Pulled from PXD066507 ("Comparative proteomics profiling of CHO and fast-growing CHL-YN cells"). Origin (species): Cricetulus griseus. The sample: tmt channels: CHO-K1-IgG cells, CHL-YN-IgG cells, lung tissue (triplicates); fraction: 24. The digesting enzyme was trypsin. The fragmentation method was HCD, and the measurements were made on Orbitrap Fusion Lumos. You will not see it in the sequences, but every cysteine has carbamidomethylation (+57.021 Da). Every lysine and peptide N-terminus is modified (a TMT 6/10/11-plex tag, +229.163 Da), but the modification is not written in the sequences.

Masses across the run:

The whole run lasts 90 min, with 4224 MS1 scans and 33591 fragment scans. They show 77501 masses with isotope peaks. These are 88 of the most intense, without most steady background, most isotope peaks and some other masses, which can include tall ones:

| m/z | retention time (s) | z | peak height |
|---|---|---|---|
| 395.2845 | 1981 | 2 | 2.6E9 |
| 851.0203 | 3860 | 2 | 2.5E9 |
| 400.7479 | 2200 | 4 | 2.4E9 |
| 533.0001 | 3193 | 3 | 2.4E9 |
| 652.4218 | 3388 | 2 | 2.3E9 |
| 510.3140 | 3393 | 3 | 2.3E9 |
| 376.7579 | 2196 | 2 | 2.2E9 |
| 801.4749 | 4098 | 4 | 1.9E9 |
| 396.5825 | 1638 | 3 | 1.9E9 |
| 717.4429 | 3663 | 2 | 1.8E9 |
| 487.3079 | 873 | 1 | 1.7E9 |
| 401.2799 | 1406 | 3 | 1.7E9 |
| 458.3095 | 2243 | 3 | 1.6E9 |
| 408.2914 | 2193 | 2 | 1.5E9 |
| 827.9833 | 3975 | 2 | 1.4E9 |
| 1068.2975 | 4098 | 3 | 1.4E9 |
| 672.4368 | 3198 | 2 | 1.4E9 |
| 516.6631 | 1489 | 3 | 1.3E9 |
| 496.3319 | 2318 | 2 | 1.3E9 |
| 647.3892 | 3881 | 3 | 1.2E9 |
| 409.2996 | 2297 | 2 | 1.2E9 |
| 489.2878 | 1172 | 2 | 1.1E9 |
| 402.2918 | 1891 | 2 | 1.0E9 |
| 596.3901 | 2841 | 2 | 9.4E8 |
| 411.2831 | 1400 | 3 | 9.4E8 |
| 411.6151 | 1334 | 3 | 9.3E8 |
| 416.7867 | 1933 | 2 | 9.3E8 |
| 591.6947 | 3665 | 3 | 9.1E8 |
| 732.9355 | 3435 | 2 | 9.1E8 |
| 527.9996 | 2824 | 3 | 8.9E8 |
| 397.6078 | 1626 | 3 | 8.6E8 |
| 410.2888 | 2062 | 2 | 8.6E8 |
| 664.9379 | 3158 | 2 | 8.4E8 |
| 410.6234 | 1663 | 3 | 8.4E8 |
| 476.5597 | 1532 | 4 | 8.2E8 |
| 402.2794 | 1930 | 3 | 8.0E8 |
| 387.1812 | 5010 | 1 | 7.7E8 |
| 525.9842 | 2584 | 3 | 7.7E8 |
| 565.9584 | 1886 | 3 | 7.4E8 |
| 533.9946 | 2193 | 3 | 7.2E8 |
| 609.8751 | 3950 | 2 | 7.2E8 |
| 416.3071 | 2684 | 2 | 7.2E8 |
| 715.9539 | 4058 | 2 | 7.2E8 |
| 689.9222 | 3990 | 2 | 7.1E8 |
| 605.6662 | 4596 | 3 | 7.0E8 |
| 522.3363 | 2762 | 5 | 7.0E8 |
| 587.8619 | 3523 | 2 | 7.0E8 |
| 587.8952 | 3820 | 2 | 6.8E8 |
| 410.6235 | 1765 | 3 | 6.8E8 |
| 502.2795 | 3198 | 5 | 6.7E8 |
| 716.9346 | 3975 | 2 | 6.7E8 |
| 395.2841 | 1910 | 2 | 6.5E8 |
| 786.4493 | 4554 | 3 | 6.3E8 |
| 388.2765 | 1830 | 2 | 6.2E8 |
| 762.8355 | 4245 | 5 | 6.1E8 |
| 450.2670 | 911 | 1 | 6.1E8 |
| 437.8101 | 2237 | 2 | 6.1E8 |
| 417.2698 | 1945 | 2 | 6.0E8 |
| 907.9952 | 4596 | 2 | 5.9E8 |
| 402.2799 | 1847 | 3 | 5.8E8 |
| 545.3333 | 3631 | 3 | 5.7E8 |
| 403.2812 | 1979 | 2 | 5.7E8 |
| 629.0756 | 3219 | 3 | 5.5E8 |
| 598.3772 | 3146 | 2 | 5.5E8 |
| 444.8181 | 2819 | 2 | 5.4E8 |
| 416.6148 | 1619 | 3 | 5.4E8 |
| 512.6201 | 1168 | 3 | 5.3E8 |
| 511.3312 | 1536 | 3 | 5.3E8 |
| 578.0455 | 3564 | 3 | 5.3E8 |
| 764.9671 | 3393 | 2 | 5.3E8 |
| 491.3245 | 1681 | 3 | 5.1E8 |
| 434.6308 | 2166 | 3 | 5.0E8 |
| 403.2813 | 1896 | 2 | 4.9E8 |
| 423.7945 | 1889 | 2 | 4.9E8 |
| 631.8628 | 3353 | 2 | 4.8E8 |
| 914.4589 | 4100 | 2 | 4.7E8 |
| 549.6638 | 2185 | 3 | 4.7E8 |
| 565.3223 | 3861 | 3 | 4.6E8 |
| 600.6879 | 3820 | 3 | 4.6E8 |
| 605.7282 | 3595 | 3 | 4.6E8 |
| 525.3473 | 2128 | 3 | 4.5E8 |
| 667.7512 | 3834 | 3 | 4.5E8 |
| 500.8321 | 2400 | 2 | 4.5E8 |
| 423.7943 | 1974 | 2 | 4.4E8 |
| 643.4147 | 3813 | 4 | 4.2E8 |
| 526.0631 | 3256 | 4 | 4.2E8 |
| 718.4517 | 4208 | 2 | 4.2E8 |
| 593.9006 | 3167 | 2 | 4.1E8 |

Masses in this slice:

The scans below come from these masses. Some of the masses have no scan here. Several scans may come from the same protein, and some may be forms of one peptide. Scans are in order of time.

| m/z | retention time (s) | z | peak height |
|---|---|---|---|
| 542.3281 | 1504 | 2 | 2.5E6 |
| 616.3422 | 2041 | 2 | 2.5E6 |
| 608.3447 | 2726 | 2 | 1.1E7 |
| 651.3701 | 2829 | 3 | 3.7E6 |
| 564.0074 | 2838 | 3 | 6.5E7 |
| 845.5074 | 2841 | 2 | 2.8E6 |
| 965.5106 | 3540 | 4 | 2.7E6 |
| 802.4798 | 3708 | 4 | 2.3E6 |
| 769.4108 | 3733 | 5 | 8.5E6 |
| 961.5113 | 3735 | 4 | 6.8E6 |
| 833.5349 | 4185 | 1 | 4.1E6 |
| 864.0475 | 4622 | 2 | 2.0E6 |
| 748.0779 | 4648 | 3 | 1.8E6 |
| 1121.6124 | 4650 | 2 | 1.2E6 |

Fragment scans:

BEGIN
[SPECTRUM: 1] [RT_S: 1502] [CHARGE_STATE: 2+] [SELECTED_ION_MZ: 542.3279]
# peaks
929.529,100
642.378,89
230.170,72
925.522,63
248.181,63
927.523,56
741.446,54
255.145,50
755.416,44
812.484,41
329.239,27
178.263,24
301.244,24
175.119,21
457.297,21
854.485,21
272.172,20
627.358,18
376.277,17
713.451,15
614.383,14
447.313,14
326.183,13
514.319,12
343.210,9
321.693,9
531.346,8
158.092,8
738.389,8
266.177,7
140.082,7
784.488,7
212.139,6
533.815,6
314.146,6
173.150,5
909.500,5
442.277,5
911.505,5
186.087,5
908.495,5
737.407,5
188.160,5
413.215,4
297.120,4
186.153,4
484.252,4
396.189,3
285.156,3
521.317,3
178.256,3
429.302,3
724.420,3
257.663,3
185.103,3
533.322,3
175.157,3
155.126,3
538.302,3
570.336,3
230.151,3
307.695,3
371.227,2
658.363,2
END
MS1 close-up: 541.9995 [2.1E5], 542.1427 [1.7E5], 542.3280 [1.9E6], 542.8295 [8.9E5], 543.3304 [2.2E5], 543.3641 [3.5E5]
Identified fragments: y1-NH3 at 158.092, y1 at 175.119, internal QG at 186.087, tag ion at 230.170, y2-NH3 at 255.145, y2 at 272.172, internal GQV at 285.156, a1 at 301.244, internal QGQ at 314.146, y3-NH3 at 326.183, b1 at 329.239, y3 at 343.210, internal QGQV at 413.215, a2 at 429.302, y4 at 442.277, b2 at 457.297, b3 at 514.319, p-H2O²⁺ at 533.322, p-NH3²⁺ at 533.815, y5 at 570.336, a4 at 614.383, y6 at 627.358, b4 at 642.378, a5 at 713.451, b5-NH3 at 724.420, y7-NH3 at 738.389, b5 at 741.446, y7 at 755.416, a6 at 784.488, b6 at 812.484
Potential peptides:
* VQGQVAPR, 0.99
Protein: separase (Espl1, A0A9J7F916)

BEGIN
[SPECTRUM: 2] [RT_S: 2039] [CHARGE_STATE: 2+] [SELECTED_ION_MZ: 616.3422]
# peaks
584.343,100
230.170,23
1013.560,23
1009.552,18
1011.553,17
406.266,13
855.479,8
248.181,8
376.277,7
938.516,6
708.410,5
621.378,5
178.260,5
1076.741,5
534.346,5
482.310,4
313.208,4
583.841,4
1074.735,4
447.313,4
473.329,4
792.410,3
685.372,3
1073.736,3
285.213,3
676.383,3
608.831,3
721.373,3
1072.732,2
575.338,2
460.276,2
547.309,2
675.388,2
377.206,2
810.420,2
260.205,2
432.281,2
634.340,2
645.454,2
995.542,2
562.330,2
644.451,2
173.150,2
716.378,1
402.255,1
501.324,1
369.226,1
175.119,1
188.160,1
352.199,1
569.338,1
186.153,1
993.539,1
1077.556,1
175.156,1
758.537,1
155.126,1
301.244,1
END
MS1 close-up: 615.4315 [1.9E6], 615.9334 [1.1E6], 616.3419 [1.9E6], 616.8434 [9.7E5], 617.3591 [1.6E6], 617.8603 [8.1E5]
Identified fragments: tag ion at 230.170, y1 at 376.277, b1 at 377.206, y2 at 447.313, b2-CH4SO at 460.276, y3 at 534.346, b3-CH4SO at 547.309, p-CH4SO²⁺ at 584.343, y4 at 621.378, b4-CH4SO at 634.340, y5 at 708.410, b5-CH4SO at 721.373, b6-CH4SO at 792.410, y6 at 855.479
Potential peptides:
* M(+15.99)FSSSAK, 0.90
Protein: 40S ribosomal protein S7 (Rps7, A0A3L7HDQ3)

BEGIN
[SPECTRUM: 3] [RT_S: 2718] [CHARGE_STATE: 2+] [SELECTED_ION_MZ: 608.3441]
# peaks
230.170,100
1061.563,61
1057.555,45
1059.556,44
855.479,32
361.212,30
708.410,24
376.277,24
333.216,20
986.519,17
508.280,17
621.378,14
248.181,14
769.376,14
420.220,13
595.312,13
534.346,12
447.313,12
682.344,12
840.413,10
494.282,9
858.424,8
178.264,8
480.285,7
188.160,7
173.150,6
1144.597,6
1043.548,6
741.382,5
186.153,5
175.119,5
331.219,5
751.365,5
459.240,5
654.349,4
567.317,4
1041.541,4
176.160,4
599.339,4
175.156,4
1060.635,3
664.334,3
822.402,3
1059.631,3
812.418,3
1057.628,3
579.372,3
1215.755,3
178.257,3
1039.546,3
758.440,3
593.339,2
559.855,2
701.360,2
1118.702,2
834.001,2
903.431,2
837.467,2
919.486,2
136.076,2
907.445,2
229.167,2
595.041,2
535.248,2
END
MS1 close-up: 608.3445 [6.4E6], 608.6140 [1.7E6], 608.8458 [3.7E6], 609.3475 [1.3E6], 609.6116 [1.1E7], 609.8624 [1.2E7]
Compared with scan 2, this peptide measures about 16.00 Da lighter. The peaks in common include scan 2's y1, y2, y3, y4, y5 and y6. Shifted by that mass: scan 2's b1 to 361.212.
Identified fragments: tag ion at 230.170, a1 at 333.216, b1 at 361.212, y1 at 376.277, y2 at 447.313, a2 at 480.285, b2 at 508.280, y3 at 534.346, a3 at 567.317, b3 at 595.312, p-H2O²⁺ at 599.339, y4 at 621.378, a4 at 654.349, b4-H2O at 664.334, b4 at 682.344, y5 at 708.410, a5 at 741.382, b5-H2O at 751.365, b5 at 769.376, a6 at 812.418, b6-H2O at 822.402, y6-H2O at 837.467, b6 at 840.413, y6 at 855.479
Potential peptides:
* MFSSSAK, 0.99
Protein: 40S ribosomal protein S7 (Rps7, A0A3L7HDQ3)

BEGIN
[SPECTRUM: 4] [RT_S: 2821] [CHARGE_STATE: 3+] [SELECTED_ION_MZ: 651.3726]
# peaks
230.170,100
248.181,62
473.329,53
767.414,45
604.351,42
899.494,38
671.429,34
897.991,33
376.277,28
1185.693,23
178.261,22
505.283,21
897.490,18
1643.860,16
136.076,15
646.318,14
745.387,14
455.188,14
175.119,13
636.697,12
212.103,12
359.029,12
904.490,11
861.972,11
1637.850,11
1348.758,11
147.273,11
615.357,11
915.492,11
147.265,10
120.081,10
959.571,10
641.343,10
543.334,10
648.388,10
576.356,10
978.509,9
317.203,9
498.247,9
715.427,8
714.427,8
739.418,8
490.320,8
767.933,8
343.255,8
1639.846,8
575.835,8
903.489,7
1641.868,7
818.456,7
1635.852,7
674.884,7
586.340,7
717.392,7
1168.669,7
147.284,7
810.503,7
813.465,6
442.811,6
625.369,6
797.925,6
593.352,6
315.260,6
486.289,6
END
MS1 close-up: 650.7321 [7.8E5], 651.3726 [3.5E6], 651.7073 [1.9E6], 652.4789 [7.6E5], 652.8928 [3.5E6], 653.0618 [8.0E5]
Identified fragments: immonium F at 120.081, immonium Y at 136.076, tag ion at 230.170, b1 at 317.203, y1 at 376.277, y2 at 473.329, b3 at 505.283, a4 at 576.356, b4-H2O at 586.340, y8²⁺ at 593.352, b4 at 604.351, b9²⁺ at 641.343, y4 at 671.429, y9²⁺ at 674.884, a5 at 739.418, b5 at 767.414, y11²⁺ at 767.933, y5-NH3 at 810.503, y12²⁺ at 818.456, b7 at 978.509, y8-NH3 at 1168.669, y8 at 1185.693, y9 at 1348.758
Potential peptides:
* STSVYPNFRPTPK, 0.99
Protein: NADH dehydrogenase [ubiquinone] 1 beta subcomplex subunit 4 (Ndufb4, G3HAI5)

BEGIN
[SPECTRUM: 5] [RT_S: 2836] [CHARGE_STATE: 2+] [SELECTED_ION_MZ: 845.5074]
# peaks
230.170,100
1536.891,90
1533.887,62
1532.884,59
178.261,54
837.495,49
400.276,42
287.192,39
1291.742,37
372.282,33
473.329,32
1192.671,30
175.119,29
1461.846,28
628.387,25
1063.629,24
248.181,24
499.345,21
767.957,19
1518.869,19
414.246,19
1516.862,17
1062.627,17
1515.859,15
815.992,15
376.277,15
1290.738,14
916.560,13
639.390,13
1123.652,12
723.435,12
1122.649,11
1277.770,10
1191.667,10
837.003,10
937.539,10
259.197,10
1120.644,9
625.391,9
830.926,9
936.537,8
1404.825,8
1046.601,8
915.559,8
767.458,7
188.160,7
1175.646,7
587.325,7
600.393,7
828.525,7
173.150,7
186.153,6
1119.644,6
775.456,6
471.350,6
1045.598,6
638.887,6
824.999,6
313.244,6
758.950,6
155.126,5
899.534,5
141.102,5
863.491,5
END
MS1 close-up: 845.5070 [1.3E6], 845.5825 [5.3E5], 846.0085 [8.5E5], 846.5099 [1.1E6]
Identified fragments: y1 at 175.119, tag ion at 230.170, a1 at 259.197, b1 at 287.192, a2 at 372.282, b2 at 400.276, y4 at 414.246, a3 at 471.350, b3 at 499.345, a4 at 600.393, b4 at 628.387, b8²⁺ at 638.887, b5 at 775.456, y6 at 828.525, y7 at 915.559, y8-NH3 at 1045.598, y8 at 1062.627, y9 at 1191.667, y10 at 1290.738
Potential peptides:
* GIVEFSGKPAAR, 0.99
Protein: Non-POU domain-containing octamer-binding protein (Nono, A0A8C2L8F1)

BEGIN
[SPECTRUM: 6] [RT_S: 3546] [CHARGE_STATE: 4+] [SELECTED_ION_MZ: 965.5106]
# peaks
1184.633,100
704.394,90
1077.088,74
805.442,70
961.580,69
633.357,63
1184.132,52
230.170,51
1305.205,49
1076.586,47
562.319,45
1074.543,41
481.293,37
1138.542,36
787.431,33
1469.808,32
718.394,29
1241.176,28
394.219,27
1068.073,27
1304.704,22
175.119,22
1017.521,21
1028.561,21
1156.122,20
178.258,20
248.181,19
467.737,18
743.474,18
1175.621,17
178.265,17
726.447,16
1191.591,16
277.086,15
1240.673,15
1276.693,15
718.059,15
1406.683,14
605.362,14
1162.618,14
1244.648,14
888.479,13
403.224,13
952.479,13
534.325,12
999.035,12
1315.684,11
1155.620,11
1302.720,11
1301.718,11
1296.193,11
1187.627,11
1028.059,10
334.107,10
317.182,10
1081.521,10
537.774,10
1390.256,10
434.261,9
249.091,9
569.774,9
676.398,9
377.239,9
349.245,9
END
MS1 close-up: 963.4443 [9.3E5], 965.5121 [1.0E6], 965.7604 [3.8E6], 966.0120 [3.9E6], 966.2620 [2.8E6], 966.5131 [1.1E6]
Identified fragments: y1 at 175.119, tag ion at 230.170, internal TM(+15.99) at 249.091, internal M(+15.99)E at 277.086, internal M(+15.99)EG at 334.107, a1 at 349.245, b1 at 377.239, b2 at 434.261, y6²⁺ at 481.293, a3 at 534.325, b3 at 562.319, a4 at 605.362, b4 at 633.357, a5 at 676.398, b5 at 704.394, y18³⁺ at 718.059, y18³⁺ M+1 at 718.394, y4-NH3 at 726.447, y4 at 743.474, b6-H2O at 787.431, b6 at 805.442, b7-CH4SO at 888.479, b7 at 952.479, y6 at 961.580, b8-CH4SO at 1017.521, y17²⁺ at 1028.059, y17²⁺ M+1 at 1028.561, y18-NH3²⁺ at 1068.073, b9-CH4SO at 1074.543, b8 at 1081.521, b9 at 1138.542, y20²⁺ at 1155.620, y20²⁺ M+1 at 1156.122, y21-NH3²⁺ at 1175.621, y21²⁺ at 1184.132, y21²⁺ M+1 at 1184.633, b10-CH4SO at 1187.627, y22²⁺ at 1240.673, y22²⁺ M+1 at 1241.176, b11-CH4SO at 1244.648, y24-NH3²⁺ at 1296.193, y10 at 1301.718, y10 M+1 at 1302.720, y24²⁺ at 1304.704, y24²⁺ M+1 at 1305.205, b12-CH4SO at 1315.684, y12 at 1469.808
Potential peptides:
* FGQAATM(+15.99)EGIGAIGGTPPAFNRPAPGADFAPNKR, 0.99
Protein: Non-POU domain-containing octamer-binding protein (Nono, A0A8C2L8F1)

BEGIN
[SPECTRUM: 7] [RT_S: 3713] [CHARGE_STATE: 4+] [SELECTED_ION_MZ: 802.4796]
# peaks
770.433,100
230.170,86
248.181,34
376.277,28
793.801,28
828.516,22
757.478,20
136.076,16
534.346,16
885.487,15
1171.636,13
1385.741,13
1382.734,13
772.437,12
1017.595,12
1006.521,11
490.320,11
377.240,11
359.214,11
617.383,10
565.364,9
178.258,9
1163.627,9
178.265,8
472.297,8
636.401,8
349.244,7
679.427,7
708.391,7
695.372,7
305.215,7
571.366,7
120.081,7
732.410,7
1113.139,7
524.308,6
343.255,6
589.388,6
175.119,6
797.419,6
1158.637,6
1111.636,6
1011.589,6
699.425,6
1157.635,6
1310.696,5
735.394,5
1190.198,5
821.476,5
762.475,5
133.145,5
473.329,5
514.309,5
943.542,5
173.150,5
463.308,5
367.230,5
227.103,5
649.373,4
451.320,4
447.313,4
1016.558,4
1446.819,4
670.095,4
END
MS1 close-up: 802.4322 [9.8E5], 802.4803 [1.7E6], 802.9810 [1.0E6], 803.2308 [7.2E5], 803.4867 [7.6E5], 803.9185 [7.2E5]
Identified fragments: tag ion at 230.170, b1 at 359.214, y1 at 376.277, b2 at 472.297, y2 at 490.320, b8²⁺ at 514.309, b3 at 571.366, y3 at 589.388, b16³⁺ at 679.427, b5 at 699.425, y5 at 757.478, b19³⁺ at 793.801, y6 at 828.516, y7 at 943.542, y9 at 1171.636, b19²⁺ at 1190.198
Potential peptides:
* ELVAGATRPGLLSLAKPMDAPAVNK, 0.99
Protein: Protein Wiz (I79_011813, G3HM65)

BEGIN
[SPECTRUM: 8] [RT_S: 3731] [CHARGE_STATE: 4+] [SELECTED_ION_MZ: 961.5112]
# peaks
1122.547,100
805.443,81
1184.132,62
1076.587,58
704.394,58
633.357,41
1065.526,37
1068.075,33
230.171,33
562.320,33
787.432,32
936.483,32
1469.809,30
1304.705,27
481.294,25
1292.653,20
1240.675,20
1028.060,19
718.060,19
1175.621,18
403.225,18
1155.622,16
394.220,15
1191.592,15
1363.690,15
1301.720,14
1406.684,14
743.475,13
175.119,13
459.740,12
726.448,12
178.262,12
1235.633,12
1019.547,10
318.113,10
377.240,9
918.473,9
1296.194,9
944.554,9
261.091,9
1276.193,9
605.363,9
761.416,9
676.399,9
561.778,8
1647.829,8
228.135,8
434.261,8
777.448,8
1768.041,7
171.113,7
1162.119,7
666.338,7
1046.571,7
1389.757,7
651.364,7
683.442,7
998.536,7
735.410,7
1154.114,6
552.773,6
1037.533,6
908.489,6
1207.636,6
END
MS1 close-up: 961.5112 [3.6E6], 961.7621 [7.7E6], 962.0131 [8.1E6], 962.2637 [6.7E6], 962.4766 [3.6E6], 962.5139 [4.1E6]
Relative to scan 6, this peptide measures about 16.00 Da lighter. The peaks in common include that scan's y10, y12, y17²⁺, y18³⁺, y20²⁺, y21²⁺, y22²⁺ and y24²⁺. Moved by the same mass: scan 6's b7 to 936.483, b8 to 1065.526, b9 to 1122.547.
Identified fragments: internal GI at 171.113, y1 at 175.119, internal GIG at 228.135, tag ion at 230.171, internal ME at 261.091, internal MEG at 318.113, b1 at 377.240, b2 at 434.261, y6²⁺ at 481.294, b3 at 562.320, a4 at 605.363, b4 at 633.357, y10²⁺ at 651.364, a5 at 676.399, b5 at 704.394, y18³⁺ at 718.060, y4-NH3 at 726.448, y12²⁺ at 735.410, y4 at 743.475, a6 at 777.448, b6-H2O at 787.432, b6 at 805.443, a7 at 908.489, b7-H2O at 918.473, b7 at 936.483, y6-NH3 at 944.554, y17-NH3²⁺ at 1019.547, y17²⁺ at 1028.060, a8 at 1037.533, b8 at 1065.526, y18-NH3²⁺ at 1068.075, b9 at 1122.547, y20²⁺ at 1155.622, y21-NH3²⁺ at 1175.621, y21²⁺ at 1184.132, a10 at 1207.636, b10 at 1235.633, y22²⁺ at 1240.675, y23²⁺ at 1276.193, b11 at 1292.653, y24-NH3²⁺ at 1296.194, y10 at 1301.720, y24²⁺ at 1304.705, b12 at 1363.690, y26²⁺ at 1389.757, y12 at 1469.809, b32-NH3²⁺ at 1647.829
Potential peptides:
* FGQAATMEGIGAIGGTPPAFNRPAPGADFAPNKR, 0.99
Protein: Non-POU domain-containing octamer-binding protein (Nono, A0A8C2L8F1)

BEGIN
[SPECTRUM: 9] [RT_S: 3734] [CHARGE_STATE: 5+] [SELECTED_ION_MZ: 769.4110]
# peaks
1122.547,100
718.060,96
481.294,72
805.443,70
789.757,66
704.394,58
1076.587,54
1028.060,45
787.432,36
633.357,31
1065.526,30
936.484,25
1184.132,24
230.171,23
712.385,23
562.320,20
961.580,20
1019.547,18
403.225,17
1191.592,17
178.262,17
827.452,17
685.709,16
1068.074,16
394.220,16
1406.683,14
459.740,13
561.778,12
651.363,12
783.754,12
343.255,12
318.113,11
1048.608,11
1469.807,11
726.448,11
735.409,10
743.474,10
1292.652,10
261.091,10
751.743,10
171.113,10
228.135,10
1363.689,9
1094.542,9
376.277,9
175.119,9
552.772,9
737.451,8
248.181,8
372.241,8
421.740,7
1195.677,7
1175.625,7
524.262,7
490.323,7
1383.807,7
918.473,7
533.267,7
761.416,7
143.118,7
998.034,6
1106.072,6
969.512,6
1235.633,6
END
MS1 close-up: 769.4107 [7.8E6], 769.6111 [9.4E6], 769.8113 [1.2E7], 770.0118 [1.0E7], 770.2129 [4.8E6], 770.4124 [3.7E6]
The same neutral mass as scan 8, in a different charge state and at about the same time. Shared peaks include that scan's y4, y6²⁺, y10²⁺, y12, y12²⁺, y17²⁺, y18³⁺ and y21²⁺.
Identified fragments: internal GI-CO at 143.118, internal GI at 171.113, y1 at 175.119, internal GIG at 228.135, tag ion at 230.171, internal ME at 261.091, internal MEG at 318.113, y4²⁺ at 372.241, y6²⁺ at 481.294, b3 at 562.320, b4 at 633.357, y10²⁺ at 651.363, y17³⁺ at 685.709, b5 at 704.394, y18³⁺ at 718.060, y4-NH3 at 726.448, y12²⁺ at 735.409, y4 at 743.474, y19³⁺ at 751.743, b6-H2O at 787.432, y21³⁺ at 789.757, b6 at 805.443, y22³⁺ at 827.452, b7-H2O at 918.473, b7 at 936.484, y6 at 961.580, y17-NH3²⁺ at 1019.547, y17²⁺ at 1028.060, b8 at 1065.526, y18-NH3²⁺ at 1068.074, b9 at 1122.547, y21-NH3²⁺ at 1175.625, y21²⁺ at 1184.132, b10 at 1235.633, b11 at 1292.652, b12 at 1363.689, y12 at 1469.807
Potential peptides:
* FGQAATMEGIGAIGGTPPAFNRPAPGADFAPNKR, 0.99
Protein: Non-POU domain-containing octamer-binding protein (Nono, A0A8C2L8F1)

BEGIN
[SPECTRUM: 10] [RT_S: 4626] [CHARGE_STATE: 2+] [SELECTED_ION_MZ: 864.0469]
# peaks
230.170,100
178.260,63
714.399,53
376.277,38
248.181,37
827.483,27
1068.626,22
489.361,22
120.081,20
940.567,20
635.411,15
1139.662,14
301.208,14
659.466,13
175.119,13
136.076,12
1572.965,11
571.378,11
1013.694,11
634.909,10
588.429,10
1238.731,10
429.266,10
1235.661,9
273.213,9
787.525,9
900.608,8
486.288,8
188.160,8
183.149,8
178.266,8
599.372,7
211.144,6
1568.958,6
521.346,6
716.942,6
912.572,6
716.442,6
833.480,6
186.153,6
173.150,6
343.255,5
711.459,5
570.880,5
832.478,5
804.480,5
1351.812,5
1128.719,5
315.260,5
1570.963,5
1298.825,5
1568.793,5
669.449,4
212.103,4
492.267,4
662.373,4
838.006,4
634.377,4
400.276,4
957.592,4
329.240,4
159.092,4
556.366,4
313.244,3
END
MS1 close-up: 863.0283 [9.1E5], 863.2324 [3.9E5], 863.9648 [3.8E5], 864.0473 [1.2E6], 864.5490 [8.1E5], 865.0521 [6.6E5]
Identified fragments: tag ion at 230.170, a1 at 273.213, b1 at 301.208, y1 at 376.277, b2 at 429.266, b3 at 486.288, y2 at 489.361, a4 at 571.378, y3 at 588.429, b4 at 599.372, y4 at 659.466, b5 at 714.399, y5 at 787.525, b6 at 827.483, y6 at 900.608, a7 at 912.572, b7 at 940.567, y7 at 1013.694, b8 at 1068.626, y8 at 1128.719, b9 at 1139.662, b10 at 1238.731, y10 at 1298.825, b11 at 1351.812
Potential peptides:
* AQGLDLLQAVLK, 0.99
Protein: separase (Espl1, A0A9J7F916)

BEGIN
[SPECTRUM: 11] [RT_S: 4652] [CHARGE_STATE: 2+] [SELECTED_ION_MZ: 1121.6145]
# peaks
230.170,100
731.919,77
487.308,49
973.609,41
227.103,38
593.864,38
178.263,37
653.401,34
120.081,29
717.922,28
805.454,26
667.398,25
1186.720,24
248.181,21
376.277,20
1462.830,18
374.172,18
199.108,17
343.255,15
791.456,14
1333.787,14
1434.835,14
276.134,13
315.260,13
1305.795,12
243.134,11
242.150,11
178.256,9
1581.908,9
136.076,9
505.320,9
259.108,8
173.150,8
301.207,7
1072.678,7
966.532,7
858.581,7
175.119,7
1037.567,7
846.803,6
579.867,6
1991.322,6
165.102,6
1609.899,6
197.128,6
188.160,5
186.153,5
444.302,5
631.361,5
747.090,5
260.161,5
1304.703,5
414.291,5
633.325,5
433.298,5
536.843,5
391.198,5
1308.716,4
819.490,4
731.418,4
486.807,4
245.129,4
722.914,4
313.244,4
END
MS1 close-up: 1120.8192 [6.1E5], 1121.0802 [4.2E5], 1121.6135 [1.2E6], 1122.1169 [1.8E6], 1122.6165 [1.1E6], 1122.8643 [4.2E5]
Identified fragments: immonium F at 120.081, tag ion at 230.170, y2-H2O at 242.150, y2-NH3 at 243.134, y2 at 260.161, a1 at 315.260, b1 at 343.255, internal EFP at 374.172, b2 at 444.302, b7²⁺ at 593.864, internal TGKD at 631.361, y5 at 633.325, b8²⁺ at 667.398, b9-H2O²⁺ at 722.914, b9²⁺ at 731.919, b10²⁺ at 805.454, b4 at 858.581, b5 at 973.609, b6 at 1072.678, b7 at 1186.720, a8 at 1305.795, b8 at 1333.787, a9 at 1434.835, b9 at 1462.830, a10 at 1581.908, b10 at 1609.899
Potential peptides:
* LTGKDVNFEFPEFQL, 0.99
Protein: 40S ribosomal protein S7 (Rps7, A0A3L7HDQ3)

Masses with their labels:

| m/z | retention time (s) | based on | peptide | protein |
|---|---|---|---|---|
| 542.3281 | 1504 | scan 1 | VQGQVAPR | Espl1 |
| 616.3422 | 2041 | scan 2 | M(+15.99)FSSSAK | Rps7 |
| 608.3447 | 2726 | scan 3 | MFSSSAK | Rps7 |
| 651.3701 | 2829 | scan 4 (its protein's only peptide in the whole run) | STSVYPNFRPTPK | Ndufb4 (rests on one peptide) |
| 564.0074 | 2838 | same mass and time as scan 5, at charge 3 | GIVEFSGKPAAR | Nono |
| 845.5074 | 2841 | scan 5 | GIVEFSGKPAAR | Nono |
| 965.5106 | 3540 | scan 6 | FGQAATM(+15.99)EGIGAIGGTPPAFNRPAPGADFAPNKR | Nono |
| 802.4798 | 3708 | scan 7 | ELVAGATRPGLLSLAKPMDAPAVNK | Protein Wiz (G3HM65) |
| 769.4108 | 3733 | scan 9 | FGQAATMEGIGAIGGTPPAFNRPAPGADFAPNKR | Nono |
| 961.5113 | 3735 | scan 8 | FGQAATMEGIGAIGGTPPAFNRPAPGADFAPNKR | Nono |
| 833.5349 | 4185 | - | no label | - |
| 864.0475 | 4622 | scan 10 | AQGLDLLQAVLK | Espl1 |
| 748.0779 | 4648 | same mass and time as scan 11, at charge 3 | LTGKDVNFEFPEFQL | Rps7 |
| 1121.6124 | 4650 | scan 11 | LTGKDVNFEFPEFQL | Rps7 |

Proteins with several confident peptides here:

- Scans 1 and 10: 2 peptides of separase (Espl1, A0A9J7F916). These scans cover residues 1173-1184 and 1886-1893 of its 2128 residues.
- Scans 2, 3 and 11: 2 peptides of 40S ribosomal protein S7 (Rps7, A0A3L7HDQ3). These scans cover residues 1-7 and 180-194 of its 194 residues.
- Scans 5, 6, 8 and 9: 2 peptides of Non-POU domain-containing octamer-binding protein (Nono, A0A8C2L8F1). These scans cover residues 192-203 and 436-469 of its 472 residues.